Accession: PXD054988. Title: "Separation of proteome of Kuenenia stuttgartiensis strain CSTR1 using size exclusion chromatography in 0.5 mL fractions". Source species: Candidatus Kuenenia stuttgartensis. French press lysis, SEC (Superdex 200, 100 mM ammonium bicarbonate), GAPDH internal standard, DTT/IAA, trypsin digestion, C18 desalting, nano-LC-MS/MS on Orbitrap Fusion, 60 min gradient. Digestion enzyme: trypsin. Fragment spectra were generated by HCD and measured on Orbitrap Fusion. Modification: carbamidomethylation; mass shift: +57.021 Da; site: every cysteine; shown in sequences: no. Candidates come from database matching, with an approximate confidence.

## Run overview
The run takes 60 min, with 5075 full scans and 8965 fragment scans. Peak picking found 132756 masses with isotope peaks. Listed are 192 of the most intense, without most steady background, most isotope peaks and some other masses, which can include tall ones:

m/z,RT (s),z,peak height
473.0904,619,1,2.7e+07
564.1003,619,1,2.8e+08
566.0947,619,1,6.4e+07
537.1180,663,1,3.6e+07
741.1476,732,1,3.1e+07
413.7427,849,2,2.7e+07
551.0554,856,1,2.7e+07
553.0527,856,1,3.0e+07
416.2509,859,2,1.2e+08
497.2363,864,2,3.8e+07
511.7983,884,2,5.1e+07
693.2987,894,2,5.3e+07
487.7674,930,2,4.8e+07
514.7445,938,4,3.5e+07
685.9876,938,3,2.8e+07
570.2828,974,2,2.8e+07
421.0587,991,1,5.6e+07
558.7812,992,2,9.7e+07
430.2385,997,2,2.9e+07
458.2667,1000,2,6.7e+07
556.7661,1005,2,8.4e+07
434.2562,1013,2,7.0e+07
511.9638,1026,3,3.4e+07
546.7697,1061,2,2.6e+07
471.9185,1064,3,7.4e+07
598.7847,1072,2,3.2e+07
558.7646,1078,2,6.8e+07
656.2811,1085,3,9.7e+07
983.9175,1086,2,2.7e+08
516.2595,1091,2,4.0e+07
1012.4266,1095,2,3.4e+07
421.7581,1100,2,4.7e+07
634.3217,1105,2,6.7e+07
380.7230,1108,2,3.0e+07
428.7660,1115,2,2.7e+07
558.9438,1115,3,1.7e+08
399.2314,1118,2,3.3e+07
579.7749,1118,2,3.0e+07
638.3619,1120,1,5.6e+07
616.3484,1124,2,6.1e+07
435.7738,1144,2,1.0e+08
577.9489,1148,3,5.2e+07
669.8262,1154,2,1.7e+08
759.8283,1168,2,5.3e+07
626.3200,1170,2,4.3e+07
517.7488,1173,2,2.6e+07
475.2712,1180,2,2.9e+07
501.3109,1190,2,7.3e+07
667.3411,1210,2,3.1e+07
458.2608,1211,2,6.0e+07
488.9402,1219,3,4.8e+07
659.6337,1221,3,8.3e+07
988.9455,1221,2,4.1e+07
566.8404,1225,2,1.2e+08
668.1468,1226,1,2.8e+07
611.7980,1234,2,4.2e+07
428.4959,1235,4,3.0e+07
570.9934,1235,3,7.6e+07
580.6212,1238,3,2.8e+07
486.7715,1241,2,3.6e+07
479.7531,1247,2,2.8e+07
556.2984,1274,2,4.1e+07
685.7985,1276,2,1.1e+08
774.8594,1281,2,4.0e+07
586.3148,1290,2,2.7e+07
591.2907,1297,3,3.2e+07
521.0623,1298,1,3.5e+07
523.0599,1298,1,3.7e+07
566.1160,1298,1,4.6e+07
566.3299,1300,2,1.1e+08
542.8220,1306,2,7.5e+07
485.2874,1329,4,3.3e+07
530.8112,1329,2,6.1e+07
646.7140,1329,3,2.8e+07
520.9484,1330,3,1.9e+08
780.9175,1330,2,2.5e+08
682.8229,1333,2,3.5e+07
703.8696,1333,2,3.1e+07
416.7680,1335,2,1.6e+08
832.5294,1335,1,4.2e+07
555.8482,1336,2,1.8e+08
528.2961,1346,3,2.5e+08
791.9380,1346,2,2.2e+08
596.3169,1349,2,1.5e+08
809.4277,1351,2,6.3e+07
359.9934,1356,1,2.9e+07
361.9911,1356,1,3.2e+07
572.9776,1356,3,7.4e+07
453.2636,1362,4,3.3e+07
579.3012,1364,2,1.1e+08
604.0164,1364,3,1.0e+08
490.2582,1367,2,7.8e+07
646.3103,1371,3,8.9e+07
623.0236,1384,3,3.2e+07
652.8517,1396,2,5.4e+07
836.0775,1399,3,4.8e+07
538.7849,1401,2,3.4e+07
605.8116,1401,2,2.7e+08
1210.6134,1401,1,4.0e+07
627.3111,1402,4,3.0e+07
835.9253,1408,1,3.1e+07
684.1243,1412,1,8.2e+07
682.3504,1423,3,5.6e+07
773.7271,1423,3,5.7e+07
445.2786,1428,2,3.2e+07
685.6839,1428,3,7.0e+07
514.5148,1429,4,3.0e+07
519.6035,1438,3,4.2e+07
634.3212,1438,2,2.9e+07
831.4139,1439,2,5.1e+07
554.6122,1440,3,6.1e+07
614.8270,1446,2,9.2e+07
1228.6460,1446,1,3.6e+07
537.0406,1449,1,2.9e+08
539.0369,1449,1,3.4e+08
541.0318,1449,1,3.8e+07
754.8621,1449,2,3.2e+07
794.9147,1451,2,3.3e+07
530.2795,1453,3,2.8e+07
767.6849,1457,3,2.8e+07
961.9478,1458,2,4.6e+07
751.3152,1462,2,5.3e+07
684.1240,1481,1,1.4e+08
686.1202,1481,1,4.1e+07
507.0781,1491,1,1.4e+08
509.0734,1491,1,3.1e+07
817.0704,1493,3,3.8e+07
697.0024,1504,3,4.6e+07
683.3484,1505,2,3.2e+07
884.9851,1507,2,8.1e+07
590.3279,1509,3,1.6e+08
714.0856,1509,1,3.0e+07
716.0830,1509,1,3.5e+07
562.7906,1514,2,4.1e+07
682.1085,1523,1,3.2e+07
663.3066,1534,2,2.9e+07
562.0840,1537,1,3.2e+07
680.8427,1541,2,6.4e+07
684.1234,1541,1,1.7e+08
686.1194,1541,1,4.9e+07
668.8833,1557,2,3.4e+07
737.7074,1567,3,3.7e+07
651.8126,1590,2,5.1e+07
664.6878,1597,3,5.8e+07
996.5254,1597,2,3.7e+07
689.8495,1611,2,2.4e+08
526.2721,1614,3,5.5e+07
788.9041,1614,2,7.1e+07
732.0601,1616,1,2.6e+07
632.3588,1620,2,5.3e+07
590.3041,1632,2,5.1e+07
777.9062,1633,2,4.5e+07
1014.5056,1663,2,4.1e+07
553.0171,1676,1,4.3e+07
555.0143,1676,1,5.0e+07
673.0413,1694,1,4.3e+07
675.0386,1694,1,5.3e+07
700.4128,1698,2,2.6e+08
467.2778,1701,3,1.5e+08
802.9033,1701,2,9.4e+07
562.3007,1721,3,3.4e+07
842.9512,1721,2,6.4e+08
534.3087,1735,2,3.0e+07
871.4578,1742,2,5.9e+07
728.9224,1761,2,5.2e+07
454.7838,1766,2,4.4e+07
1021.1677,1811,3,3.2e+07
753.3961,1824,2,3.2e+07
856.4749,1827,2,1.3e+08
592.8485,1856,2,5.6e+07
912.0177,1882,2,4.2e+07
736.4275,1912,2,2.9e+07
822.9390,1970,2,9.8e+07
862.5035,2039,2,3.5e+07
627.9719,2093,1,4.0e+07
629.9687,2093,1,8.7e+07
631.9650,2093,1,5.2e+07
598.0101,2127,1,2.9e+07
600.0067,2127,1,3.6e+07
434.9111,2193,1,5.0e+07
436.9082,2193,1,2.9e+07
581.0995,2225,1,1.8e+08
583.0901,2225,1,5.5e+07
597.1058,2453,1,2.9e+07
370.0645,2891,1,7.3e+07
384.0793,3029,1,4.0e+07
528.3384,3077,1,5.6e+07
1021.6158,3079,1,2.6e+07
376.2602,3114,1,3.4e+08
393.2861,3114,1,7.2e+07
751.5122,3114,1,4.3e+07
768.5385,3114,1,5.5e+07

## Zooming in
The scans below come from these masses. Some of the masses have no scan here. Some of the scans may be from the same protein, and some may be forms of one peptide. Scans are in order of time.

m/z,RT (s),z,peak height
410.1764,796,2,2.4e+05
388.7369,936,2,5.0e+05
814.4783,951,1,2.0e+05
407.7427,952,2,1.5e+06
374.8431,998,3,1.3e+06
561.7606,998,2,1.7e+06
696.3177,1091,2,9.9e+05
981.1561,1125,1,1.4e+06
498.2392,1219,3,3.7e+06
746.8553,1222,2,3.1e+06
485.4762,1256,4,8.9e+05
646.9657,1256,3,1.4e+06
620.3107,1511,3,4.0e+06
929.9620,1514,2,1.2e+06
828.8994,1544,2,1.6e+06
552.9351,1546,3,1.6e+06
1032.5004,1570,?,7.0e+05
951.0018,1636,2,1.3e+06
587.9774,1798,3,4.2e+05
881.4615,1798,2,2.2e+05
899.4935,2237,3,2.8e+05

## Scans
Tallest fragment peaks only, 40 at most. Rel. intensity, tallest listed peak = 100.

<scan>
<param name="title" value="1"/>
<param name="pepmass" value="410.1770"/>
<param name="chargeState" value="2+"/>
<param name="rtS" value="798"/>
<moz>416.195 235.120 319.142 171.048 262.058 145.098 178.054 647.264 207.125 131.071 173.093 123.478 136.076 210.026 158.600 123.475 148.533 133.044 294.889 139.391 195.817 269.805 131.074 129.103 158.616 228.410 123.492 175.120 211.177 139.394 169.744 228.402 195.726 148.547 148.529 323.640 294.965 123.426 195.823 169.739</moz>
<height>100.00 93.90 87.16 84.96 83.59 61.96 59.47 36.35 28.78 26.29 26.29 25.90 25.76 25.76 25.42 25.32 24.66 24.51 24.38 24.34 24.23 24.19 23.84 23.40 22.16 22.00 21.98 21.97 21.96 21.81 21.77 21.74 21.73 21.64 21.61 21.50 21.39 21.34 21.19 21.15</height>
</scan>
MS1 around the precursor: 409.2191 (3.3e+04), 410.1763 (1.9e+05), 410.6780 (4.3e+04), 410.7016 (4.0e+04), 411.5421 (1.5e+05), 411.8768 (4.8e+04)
Assignments: 133.044: C(cam) immonium; 136.076: Y immonium; 145.098: a2; 173.093: b2; 319.142: y2; 416.195: y3; 647.264: y5
Candidate: ATCAPHY
How sure: high, 85%
Competing matches: something unlisted (very low, 15%)
Source protein: Radical SAM core domain-containing protein (nirJ_4, A0A2C9CN84, Kuenenia stuttgartiensis)

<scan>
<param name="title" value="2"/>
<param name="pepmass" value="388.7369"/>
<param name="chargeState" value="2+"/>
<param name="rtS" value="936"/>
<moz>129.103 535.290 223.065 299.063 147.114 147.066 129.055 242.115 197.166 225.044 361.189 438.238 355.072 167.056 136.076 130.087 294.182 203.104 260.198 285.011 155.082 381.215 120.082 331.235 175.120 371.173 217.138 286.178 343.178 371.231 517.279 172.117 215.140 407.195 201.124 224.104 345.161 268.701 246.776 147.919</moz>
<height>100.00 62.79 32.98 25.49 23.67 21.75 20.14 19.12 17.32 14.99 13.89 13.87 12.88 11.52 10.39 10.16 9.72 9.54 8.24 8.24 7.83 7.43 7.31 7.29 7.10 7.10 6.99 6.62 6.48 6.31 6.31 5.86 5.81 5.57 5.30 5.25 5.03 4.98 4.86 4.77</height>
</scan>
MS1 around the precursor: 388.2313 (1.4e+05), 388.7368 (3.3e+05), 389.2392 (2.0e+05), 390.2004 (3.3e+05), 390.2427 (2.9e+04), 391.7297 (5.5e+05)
Assignments: 120.082: F immonium; 129.103: y1-H2O; 130.087: y1-NH3; 147.114: y1; 224.104: int(PGS-H2O); 242.115: int(PGS); 294.182: y2; 381.215: y3; 438.238: y4; 517.279: y5-H2O; 535.290: y5
Candidate: KIPGSFK
How sure: very high, 99%
Competing matches: none
Source protein: Radical SAM core domain-containing protein (nirJ_4, A0A2C9CN84, Kuenenia stuttgartiensis)

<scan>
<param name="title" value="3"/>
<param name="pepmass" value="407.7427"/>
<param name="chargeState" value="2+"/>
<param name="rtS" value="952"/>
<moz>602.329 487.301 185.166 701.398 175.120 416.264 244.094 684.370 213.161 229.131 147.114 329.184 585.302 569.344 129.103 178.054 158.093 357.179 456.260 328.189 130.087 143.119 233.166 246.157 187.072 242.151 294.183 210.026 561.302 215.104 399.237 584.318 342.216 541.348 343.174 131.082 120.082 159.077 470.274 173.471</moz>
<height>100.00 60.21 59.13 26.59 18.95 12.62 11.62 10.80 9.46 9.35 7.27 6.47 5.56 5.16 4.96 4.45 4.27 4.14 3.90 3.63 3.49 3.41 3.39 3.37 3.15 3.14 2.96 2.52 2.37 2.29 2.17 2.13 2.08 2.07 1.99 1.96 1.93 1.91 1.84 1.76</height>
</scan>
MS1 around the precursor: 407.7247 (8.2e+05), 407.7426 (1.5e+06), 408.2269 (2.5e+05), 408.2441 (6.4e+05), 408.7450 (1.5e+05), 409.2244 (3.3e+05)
Assignments: 158.093: y1-NH3; 159.077: int(DA-CO); 175.120: y1; 185.166: a2; 187.072: int(DA); 213.161: b2; 215.104: int(VD); 229.131: y2-NH3; 242.151: int(AGI); 244.094: int(DAG); 246.157: y2; 328.189: b3; 342.216: y3-NH3; 357.179: int(DAGI); 399.237: y4-NH3; 416.264: y4; 470.274: y5-NH3; 487.301: y5; 584.318: y6-H2O; 585.302: y6-NH3; 602.329: y6; 684.370: y7-NH3; 701.398: y7
Candidate: IVDAGIAR
How sure: very high, 99%
Competing matches: none
Source protein: Radical SAM core domain-containing protein (nirJ_4, A0A2C9CN84, Kuenenia stuttgartiensis)

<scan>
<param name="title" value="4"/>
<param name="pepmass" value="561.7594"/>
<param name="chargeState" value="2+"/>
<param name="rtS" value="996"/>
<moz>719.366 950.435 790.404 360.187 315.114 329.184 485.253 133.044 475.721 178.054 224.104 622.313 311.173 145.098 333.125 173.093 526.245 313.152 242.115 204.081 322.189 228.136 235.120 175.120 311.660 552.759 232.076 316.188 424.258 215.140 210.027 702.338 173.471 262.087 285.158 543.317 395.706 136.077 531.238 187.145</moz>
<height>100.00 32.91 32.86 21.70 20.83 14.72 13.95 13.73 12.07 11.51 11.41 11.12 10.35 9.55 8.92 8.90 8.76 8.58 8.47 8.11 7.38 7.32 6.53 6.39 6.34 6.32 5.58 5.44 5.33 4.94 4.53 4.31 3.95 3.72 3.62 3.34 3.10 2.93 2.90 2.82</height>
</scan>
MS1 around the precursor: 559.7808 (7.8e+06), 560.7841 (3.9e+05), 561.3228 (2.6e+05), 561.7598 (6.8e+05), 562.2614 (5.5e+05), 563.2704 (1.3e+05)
Relative to scan 1, this peptide measures about 303.16 Da heavier. Shared peaks include scan 1's b2. Moved by the same mass: scan 1's y2 to 622.313 (y4 here), y3 to 719.366 (y5 here), y5 to 950.435 (y7 here).
Assignments: 133.044: C(cam) immonium; 136.077: Y immonium; 145.098: a2; 173.093: b2; 175.120: y1; 204.081: int(CA-CO); 232.076: int(CA); 235.120: int(PH); 262.087: int(TC); 311.660: y4++; 315.114: b3-H2O; 322.189: y2; 333.125: b3; 360.187: y5++; 395.706: y6++; 475.721: y7++; 485.253: y3; 526.245: y8++; 552.759: parent-H2O++; 622.313: y4; 702.338: y5-NH3; 719.366: y5; 790.404: y6; 950.435: y7
Candidate: ATCAPHYFR
How sure: very high, 99%
Competing matches: none
Source protein: Radical SAM core domain-containing protein (nirJ_4, A0A2C9CN84, Kuenenia stuttgartiensis)

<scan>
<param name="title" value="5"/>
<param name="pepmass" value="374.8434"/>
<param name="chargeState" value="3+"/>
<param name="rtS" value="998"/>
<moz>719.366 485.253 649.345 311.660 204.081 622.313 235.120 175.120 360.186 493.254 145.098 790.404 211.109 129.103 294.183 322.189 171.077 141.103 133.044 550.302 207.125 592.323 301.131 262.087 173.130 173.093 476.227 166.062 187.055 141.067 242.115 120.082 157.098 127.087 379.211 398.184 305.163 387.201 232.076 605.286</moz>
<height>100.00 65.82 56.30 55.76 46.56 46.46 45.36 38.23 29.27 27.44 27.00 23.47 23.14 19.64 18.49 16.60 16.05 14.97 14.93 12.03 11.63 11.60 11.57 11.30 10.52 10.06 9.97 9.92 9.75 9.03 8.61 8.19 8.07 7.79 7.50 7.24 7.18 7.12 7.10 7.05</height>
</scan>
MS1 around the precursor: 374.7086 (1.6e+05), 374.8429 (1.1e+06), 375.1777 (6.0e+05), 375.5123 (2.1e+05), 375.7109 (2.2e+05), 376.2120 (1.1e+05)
The same neutral mass as scan 4, in a different charge state and at about the same time. The peaks in common include that scan's y1, y2, y3, y4, y4++, y5, y5++ and y6.
Assignments: 120.082: F immonium; 133.044: C(cam) immonium; 145.098: a2; 173.093: b2; 175.120: y1; 204.081: int(CA-CO); 207.125: int(PH-CO); 232.076: int(CA); 235.120: int(PH); 262.087: int(TC); 301.131: int(HY); 305.163: y2-NH3; 311.660: y4++; 322.189: y2; 360.186: y5++; 398.184: int(PHY); 485.253: y3; 605.286: y4-NH3; 622.313: y4; 719.366: y5; 790.404: y6
Candidate: ATCAPHYFR
How sure: very high, 99%
Competing matches: none
Source protein: Radical SAM core domain-containing protein (nirJ_4, A0A2C9CN84, Kuenenia stuttgartiensis)
Likely also present: VGVNGFR/2 at m/z 374.71, with 157.098: b2; 379.211: y3; 493.254: y4; 592.323: y5; 649.345: y6

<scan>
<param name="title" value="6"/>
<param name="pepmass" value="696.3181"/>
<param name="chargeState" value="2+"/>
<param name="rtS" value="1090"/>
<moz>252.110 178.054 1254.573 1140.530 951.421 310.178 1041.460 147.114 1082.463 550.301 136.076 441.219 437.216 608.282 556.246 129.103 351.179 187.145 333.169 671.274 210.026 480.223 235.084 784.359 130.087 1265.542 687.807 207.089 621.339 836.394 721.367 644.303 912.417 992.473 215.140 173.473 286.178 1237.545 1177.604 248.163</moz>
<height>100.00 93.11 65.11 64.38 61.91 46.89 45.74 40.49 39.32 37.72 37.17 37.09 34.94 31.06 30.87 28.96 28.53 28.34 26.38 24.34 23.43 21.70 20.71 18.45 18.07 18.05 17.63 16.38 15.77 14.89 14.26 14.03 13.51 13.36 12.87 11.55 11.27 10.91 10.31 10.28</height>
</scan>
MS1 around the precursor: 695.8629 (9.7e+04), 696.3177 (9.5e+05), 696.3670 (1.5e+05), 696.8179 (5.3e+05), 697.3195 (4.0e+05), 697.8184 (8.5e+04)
Assignments: 129.103: y1-H2O; 130.087: y1-NH3; 136.076: Y immonium; 147.114: y1; 235.084: b2-NH3; 252.110: b2; 310.178: y2; 333.169: b3-H2O; 351.179: b3; 441.219: y3; 480.223: b4; 556.246: y4; 608.282: b5; 671.274: y5; 687.807: parent-NH3++; 721.367: b6; 784.359: y6; 836.394: b7; 912.417: y7; 951.421: b8; 1041.460: y8; 1082.463: b9; 1140.530: y9; 1237.545: y10-NH3; 1254.573: y10
Candidate: HNVEQIDDMYK
How sure: very high, 99%
Competing matches: none
Source protein: Radical SAM core domain-containing protein (nirJ_4, A0A2C9CN84, Kuenenia stuttgartiensis)

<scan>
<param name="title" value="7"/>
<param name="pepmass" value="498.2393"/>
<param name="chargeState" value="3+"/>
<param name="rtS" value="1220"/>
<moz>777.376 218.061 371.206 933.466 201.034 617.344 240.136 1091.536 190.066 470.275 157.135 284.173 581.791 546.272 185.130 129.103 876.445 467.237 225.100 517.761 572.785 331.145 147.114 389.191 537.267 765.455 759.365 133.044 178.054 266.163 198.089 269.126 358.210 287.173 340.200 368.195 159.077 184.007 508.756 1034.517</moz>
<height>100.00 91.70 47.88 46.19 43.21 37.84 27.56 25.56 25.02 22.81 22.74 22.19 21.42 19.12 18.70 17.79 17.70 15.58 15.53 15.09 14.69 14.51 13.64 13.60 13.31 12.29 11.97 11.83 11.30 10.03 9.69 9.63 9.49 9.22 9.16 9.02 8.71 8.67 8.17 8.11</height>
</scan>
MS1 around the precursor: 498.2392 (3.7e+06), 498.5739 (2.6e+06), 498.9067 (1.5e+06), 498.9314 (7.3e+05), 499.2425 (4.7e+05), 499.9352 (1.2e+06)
Assignments: 129.103: y1-H2O; 133.044: C(cam) immonium; 147.114: y1; 157.135: int(LA-CO); 159.077: int(GT); 185.130: int(LA); 190.066: a2; 218.061: b2; 225.100: int(SH); 266.163: y2-H2O; 284.173: y2; 331.145: b3; 371.206: y3; 389.191: y6++; 467.237: y8++; 470.275: y4; 508.756: y9-H2O++; 517.761: y9++; 537.267: y10-H2O++; 546.272: y10++; 572.785: y11-H2O++; 581.791: y11++; 617.344: y5; 759.365: y6-H2O; 777.376: y6; 876.445: y7; 933.466: y8; 1034.517: y9; 1091.536: y10
Candidate: GCLAGTGVCFVSHK
How sure: very high, 99%
Competing matches: none
Source protein: Radical SAM core domain-containing protein (nirJ_4, A0A2C9CN84, Kuenenia stuttgartiensis)

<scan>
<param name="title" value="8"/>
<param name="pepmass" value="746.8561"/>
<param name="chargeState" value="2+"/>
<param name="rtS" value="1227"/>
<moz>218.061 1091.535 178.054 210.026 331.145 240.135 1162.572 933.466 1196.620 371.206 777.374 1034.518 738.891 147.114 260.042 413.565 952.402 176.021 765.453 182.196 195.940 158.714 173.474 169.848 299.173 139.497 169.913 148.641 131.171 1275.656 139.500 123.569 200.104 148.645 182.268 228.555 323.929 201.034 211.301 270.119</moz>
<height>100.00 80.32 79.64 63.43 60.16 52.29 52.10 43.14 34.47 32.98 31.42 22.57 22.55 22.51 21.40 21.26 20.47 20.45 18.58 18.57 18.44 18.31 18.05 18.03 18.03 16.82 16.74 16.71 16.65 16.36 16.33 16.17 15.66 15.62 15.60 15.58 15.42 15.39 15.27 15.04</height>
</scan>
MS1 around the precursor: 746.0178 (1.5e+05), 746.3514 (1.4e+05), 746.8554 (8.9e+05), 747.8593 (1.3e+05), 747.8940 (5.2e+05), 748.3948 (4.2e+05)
Same neutral mass as scan 7, in a different charge state and at about the same time. Shared peaks include scan 7's b2, b3, y1, y3, y6, y8, y9 and y10.
Assignments: 147.114: y1; 218.061: b2; 331.145: b3; 371.206: y3; 777.374: y6; 933.466: y8; 1034.518: y9; 1091.535: y10; 1162.572: y11; 1275.656: y12
Candidate: GCLAGTGVCFVSHK
How sure: very high, 99%
Competing matches: none
Source protein: Radical SAM core domain-containing protein (nirJ_4, A0A2C9CN84, Kuenenia stuttgartiensis)

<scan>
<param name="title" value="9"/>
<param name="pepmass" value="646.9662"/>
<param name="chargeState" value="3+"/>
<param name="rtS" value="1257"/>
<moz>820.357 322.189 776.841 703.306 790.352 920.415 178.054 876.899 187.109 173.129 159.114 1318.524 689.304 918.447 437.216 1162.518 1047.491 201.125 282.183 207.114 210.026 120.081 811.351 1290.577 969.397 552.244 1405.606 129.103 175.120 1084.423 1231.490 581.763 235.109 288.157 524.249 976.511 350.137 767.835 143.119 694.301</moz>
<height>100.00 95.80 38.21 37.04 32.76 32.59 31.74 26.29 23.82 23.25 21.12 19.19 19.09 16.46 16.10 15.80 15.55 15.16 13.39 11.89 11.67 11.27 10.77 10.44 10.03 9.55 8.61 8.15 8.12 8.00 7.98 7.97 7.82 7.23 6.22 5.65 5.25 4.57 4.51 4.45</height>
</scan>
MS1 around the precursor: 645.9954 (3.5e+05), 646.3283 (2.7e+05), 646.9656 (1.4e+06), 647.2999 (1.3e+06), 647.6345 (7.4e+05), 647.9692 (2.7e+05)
Assignments: 120.081: F immonium; 159.114: a2; 173.129: int(SI-CO); 175.120: y1; 187.109: b2; 201.125: int(SI); 207.114: int(SF-CO); 235.109: int(SF); 282.183: b3-H2O; 288.157: int(SIS); 322.189: y2; 350.137: int(SFD); 437.216: y3; 524.249: y8++; 552.244: y4; 581.763: y9++; 689.304: y5; 694.301: y12-H2O++; 703.306: y12++; 767.835: y13-H2O++; 776.841: y13++; 790.352: y6; 811.351: y14-H2O++; 820.357: y14++; 876.899: y15++; 918.447: y7; 920.415: y16++; 1047.491: y8; 1162.518: y9; 1290.577: y11; 1405.606: y12
Candidate: VSISFDGADEKTHDDFR
How sure: very high, 99%
Competing matches: none
Source protein: Radical SAM core domain-containing protein (nirJ_4, A0A2C9CN84, Kuenenia stuttgartiensis)

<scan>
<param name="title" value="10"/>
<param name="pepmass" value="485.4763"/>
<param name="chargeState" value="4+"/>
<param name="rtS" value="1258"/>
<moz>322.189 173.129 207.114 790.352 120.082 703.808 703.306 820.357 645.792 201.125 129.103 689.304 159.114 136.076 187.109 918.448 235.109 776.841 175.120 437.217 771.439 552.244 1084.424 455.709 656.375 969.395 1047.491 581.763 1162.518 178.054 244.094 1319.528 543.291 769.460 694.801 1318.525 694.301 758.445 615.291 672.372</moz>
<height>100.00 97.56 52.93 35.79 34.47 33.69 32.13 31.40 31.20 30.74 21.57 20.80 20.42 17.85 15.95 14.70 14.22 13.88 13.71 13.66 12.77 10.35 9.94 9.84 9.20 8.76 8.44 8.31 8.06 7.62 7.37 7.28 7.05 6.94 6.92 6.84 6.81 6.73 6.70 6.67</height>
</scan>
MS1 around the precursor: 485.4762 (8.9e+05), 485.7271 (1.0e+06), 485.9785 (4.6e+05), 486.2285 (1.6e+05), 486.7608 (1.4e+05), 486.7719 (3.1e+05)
The same neutral mass as scan 9, in a different charge state and at about the same time. The peaks in common include scan 9's y6, y7, y8, y9, y9++, y12++, y13++ and y14++.
Assignments: 120.082: F immonium; 159.114: a2; 173.129: int(SI-CO); 175.120: y1; 187.109: b2; 201.125: int(SI); 207.114: int(SF-CO); 235.109: int(SF); 244.094: int(DGA); 322.189: y2; 437.217: y3; 552.244: y4; 581.763: y9++; 645.792: y11++; 689.304: y5; 694.301: y12-H2O++; 694.801: y12-H2O++ isotope; 703.306: y12++; 703.808: y12++ isotope; 776.841: y13++; 790.352: y6; 820.357: y14++; 918.448: y7; 1047.491: y8; 1162.518: y9
Candidate: VSISFDGADEKTHDDFR
How sure: very high, 99%
Competing matches: none
Source protein: Radical SAM core domain-containing protein (nirJ_4, A0A2C9CN84, Kuenenia stuttgartiensis)

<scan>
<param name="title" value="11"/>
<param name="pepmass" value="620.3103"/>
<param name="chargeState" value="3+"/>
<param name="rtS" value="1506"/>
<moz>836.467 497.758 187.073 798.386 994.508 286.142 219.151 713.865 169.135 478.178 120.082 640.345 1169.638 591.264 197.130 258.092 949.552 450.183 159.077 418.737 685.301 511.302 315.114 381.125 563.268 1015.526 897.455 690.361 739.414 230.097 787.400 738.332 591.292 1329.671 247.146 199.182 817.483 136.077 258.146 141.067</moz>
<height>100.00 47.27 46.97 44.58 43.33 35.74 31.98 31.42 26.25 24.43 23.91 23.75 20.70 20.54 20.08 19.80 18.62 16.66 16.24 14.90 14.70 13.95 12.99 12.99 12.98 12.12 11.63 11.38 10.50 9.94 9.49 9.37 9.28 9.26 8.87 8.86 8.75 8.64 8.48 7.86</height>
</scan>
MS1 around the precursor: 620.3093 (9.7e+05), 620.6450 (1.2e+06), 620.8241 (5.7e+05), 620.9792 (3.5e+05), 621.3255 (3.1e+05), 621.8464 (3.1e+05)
Assignments: 120.082: F immonium; 136.077: Y immonium; 159.077: a2; 169.135: int(PV-CO); 187.073: b2; 197.130: int(PV); 230.097: int(PC-CO); 258.092: int(PC); 258.146: a3; 286.142: b3; 315.114: int(PCG); 381.125: int(CGY); 418.737: y8++; 478.178: int(PCGY); 511.302: y5; 591.264: int(PCGYL); 591.292: int(PVEAGH); 640.345: y6; 713.865: y13++; 739.414: y7; 787.400: y14++; 836.467: y8; 949.552: y9; 1169.638: y11; 1329.671: y12
Candidate: GEVFPCGYLPVEAGHVK
How sure: very high, 99%
Competing matches: none
Source protein: Radical SAM core domain-containing protein (nirJ_4, A0A2C9CN84, Kuenenia stuttgartiensis)
Likely also present: FVPVLCGSSFK/2 at m/z 620.82, with 247.146: b2; 685.301: y6; 798.386: y7; 897.455: y8; 994.508: y9

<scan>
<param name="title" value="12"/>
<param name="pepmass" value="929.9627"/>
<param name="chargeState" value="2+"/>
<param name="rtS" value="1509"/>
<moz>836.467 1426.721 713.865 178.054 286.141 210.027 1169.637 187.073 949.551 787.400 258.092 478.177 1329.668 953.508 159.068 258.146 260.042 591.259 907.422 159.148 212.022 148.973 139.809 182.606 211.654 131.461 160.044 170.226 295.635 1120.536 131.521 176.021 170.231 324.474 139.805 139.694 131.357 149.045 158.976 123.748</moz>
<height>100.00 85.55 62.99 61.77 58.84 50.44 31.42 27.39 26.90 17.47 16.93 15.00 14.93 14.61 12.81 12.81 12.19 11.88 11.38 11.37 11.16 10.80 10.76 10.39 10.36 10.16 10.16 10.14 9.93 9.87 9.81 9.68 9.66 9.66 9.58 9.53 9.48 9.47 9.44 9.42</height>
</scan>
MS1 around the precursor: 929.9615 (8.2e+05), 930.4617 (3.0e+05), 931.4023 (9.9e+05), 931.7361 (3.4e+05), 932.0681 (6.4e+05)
Same neutral mass as scan 11, at another charge and at about the same time. The peaks in common include scan 11's b2, b3, y8, y9, y11, y12, y13++ and y14++.
Assignments: 187.073: b2; 258.092: int(PC); 258.146: a3; 286.141: b3; 478.177: int(PCGY); 591.259: int(PCGYL); 713.865: y13++; 787.400: y14++; 836.467: y8; 949.551: y9; 1169.637: y11; 1329.668: y12; 1426.721: y13
Candidate: GEVFPCGYLPVEAGHVK
How sure: high, 90%
Competing matches: none
Source protein: Radical SAM core domain-containing protein (nirJ_4, A0A2C9CN84, Kuenenia stuttgartiensis)

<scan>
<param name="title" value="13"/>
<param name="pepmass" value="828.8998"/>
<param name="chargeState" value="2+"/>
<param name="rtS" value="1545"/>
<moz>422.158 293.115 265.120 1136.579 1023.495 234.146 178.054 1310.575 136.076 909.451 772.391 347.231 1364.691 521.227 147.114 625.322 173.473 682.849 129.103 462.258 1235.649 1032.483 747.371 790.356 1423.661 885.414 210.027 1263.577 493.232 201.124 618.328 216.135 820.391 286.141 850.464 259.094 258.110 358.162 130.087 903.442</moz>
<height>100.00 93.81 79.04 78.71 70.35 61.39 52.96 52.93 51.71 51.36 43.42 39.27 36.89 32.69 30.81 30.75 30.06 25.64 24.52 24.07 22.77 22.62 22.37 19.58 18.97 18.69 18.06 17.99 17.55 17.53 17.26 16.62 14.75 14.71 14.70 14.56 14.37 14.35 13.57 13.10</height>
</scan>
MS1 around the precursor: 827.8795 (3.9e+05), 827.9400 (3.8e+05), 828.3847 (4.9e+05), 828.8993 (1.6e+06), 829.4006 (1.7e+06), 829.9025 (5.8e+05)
Assignments: 129.103: y1-H2O; 130.087: y1-NH3; 136.076: Y immonium; 147.114: y1; 201.124: int(LS); 216.135: y2-H2O; 234.146: y2; 259.094: int(EE); 265.120: a2; 293.115: b2; 347.231: y3; 358.162: int(EEV); 422.158: b3; 462.258: y4; 493.232: a4; 521.227: b4; 618.328: y10++; 625.322: y5; 682.849: y11++; 747.371: y12++; 772.391: y6; 820.391: parent-NH3++; 885.414: b7; 909.451: y7; 1023.495: y8; 1032.483: b8; 1136.579: y9; 1235.649: y10; 1310.575: b10; 1364.691: y11; 1423.661: b11
Candidate: YEEVLNHFYDLSK
How sure: very high, 99%
Competing matches: none
Source protein: Radical SAM core domain-containing protein (nirJ_4, A0A2C9CN84, Kuenenia stuttgartiensis)

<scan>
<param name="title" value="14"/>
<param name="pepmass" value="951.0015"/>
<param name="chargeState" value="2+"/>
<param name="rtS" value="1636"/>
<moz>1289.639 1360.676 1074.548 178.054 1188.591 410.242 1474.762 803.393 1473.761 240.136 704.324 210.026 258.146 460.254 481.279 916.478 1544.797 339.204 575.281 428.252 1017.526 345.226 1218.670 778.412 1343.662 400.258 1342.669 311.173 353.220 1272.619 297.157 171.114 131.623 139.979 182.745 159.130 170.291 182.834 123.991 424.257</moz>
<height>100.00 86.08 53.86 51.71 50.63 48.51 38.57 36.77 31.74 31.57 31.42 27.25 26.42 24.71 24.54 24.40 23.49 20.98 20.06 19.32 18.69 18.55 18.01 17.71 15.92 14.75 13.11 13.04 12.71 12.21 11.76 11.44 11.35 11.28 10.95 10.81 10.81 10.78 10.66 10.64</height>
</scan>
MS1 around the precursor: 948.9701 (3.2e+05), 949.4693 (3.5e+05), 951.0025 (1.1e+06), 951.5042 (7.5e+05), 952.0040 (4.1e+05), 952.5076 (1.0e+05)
Assignments: 171.114: b2; 240.136: b3-H2O; 258.146: b3; 339.204: b4-H2O; 345.226: y3; 400.258: a5; 410.242: b5-H2O; 428.252: b5; 460.254: y4; 575.281: y5; 704.324: y6; 803.393: y7; 916.478: y8; 1017.526: y9; 1074.548: y10; 1188.591: y11; 1272.619: y12-NH3; 1289.639: y12; 1342.669: y13-H2O; 1343.662: y13-NH3; 1360.676: y13; 1473.761: y14; 1474.762: y14 isotope; 1544.797: y15
Candidate: GLSVALATNGTLVEDDVAR
How sure: very high, 99%
Competing matches: none
Source protein: Radical SAM core domain-containing protein (nirJ_4, A0A2C9CN84, Kuenenia stuttgartiensis)

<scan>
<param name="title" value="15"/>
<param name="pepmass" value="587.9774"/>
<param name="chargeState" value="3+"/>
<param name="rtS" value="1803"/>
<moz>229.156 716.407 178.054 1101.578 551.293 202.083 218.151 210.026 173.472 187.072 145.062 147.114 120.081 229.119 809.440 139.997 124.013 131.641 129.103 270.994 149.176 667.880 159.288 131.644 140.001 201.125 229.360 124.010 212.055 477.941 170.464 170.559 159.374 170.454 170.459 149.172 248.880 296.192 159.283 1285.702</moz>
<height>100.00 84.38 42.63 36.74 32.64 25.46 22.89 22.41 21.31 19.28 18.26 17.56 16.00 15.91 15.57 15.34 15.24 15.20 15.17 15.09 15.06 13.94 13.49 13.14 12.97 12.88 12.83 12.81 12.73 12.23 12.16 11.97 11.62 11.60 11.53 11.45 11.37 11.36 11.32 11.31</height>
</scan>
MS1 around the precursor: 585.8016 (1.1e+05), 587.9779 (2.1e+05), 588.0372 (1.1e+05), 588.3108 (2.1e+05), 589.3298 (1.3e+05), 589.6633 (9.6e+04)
Assignments: 120.081: F immonium; 129.103: y1-H2O; 145.062: b2; 147.114: y1; 201.125: y2-NH3; 202.083: b3; 218.151: y2; 667.880: y11++; 716.407: y12++; 809.440: y14++
Candidate: SGGEPLFRPDIFDIAK
How sure: high, 90%
Competing matches: none
Source protein: Radical SAM core domain-containing protein (nirJ_4, A0A2C9CN84, Kuenenia stuttgartiensis)

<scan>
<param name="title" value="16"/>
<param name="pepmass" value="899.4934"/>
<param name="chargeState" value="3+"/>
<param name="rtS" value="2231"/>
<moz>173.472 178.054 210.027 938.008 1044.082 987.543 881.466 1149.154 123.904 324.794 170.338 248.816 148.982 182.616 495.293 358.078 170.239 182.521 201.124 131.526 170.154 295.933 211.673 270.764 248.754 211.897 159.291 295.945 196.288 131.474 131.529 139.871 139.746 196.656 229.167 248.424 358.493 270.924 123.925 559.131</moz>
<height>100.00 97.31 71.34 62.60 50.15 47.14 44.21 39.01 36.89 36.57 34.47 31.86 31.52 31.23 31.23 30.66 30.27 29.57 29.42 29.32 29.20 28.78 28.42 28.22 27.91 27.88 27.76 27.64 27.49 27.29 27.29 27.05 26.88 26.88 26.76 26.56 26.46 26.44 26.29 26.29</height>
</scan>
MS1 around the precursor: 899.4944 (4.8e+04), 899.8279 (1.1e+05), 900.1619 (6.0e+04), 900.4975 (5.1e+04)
Assignments: 201.124: a2; 881.466: y16++; 938.008: y17++; 987.543: y18++; 1044.082: y19++; 1149.154: y21++
Candidate: EVGNPILVLSGGEPLFRPDIFDIAK
How sure: low, 60%
Competing matches: something unlisted (low, 40%)
Source protein: Radical SAM core domain-containing protein (nirJ_4, A0A2C9CN84, Kuenenia stuttgartiensis), if the peptide is right

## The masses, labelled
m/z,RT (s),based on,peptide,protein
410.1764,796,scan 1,ATCAPHY,Radical SAM core domain-containing protein (A0A2C9CN84)
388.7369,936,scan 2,KIPGSFK,Radical SAM core domain-containing protein (A0A2C9CN84)
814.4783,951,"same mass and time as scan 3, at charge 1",IVDAGIAR,Radical SAM core domain-containing protein (A0A2C9CN84)
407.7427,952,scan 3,IVDAGIAR,Radical SAM core domain-containing protein (A0A2C9CN84)
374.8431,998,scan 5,ATCAPHYFR,Radical SAM core domain-containing protein (A0A2C9CN84)
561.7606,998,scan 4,ATCAPHYFR,Radical SAM core domain-containing protein (A0A2C9CN84)
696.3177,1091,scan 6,HNVEQIDDMYK,Radical SAM core domain-containing protein (A0A2C9CN84)
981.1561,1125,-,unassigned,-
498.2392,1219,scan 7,GCLAGTGVCFVSHK,Radical SAM core domain-containing protein (A0A2C9CN84)
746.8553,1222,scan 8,GCLAGTGVCFVSHK,Radical SAM core domain-containing protein (A0A2C9CN84)
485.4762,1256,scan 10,VSISFDGADEKTHDDFR,Radical SAM core domain-containing protein (A0A2C9CN84)
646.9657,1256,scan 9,VSISFDGADEKTHDDFR,Radical SAM core domain-containing protein (A0A2C9CN84)
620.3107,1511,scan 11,GEVFPCGYLPVEAGHVK,Radical SAM core domain-containing protein (A0A2C9CN84)
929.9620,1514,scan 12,GEVFPCGYLPVEAGHVK,Radical SAM core domain-containing protein (A0A2C9CN84)
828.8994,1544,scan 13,YEEVLNHFYDLSK,Radical SAM core domain-containing protein (A0A2C9CN84)
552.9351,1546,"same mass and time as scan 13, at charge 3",YEEVLNHFYDLSK,Radical SAM core domain-containing protein (A0A2C9CN84)
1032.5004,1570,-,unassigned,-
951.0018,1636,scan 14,GLSVALATNGTLVEDDVAR,Radical SAM core domain-containing protein (A0A2C9CN84)
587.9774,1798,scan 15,SGGEPLFRPDIFDIAK,Radical SAM core domain-containing protein (A0A2C9CN84)
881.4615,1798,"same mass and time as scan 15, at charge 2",SGGEPLFRPDIFDIAK,Radical SAM core domain-containing protein (A0A2C9CN84)
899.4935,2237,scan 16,EVGNPILVLSGGEPLFRPDIFDIAK (uncertain),"Radical SAM core domain-containing protein (A0A2C9CN84), if the peptide is right"

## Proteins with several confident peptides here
- Scans 1, 2, 3, 4, 5, 6, 7, 8, 9, 10, 11, 12, 13, 14 and 15: 11 peptides of Radical SAM core domain-containing protein (nirJ_4, A0A2C9CN84, Kuenenia stuttgartiensis). These scans cover residues 106-121, 127-145, 147-178, 203-213, 248-260, 268-276 and 302-332 of its 401 residues. Scan 16 may belong here too.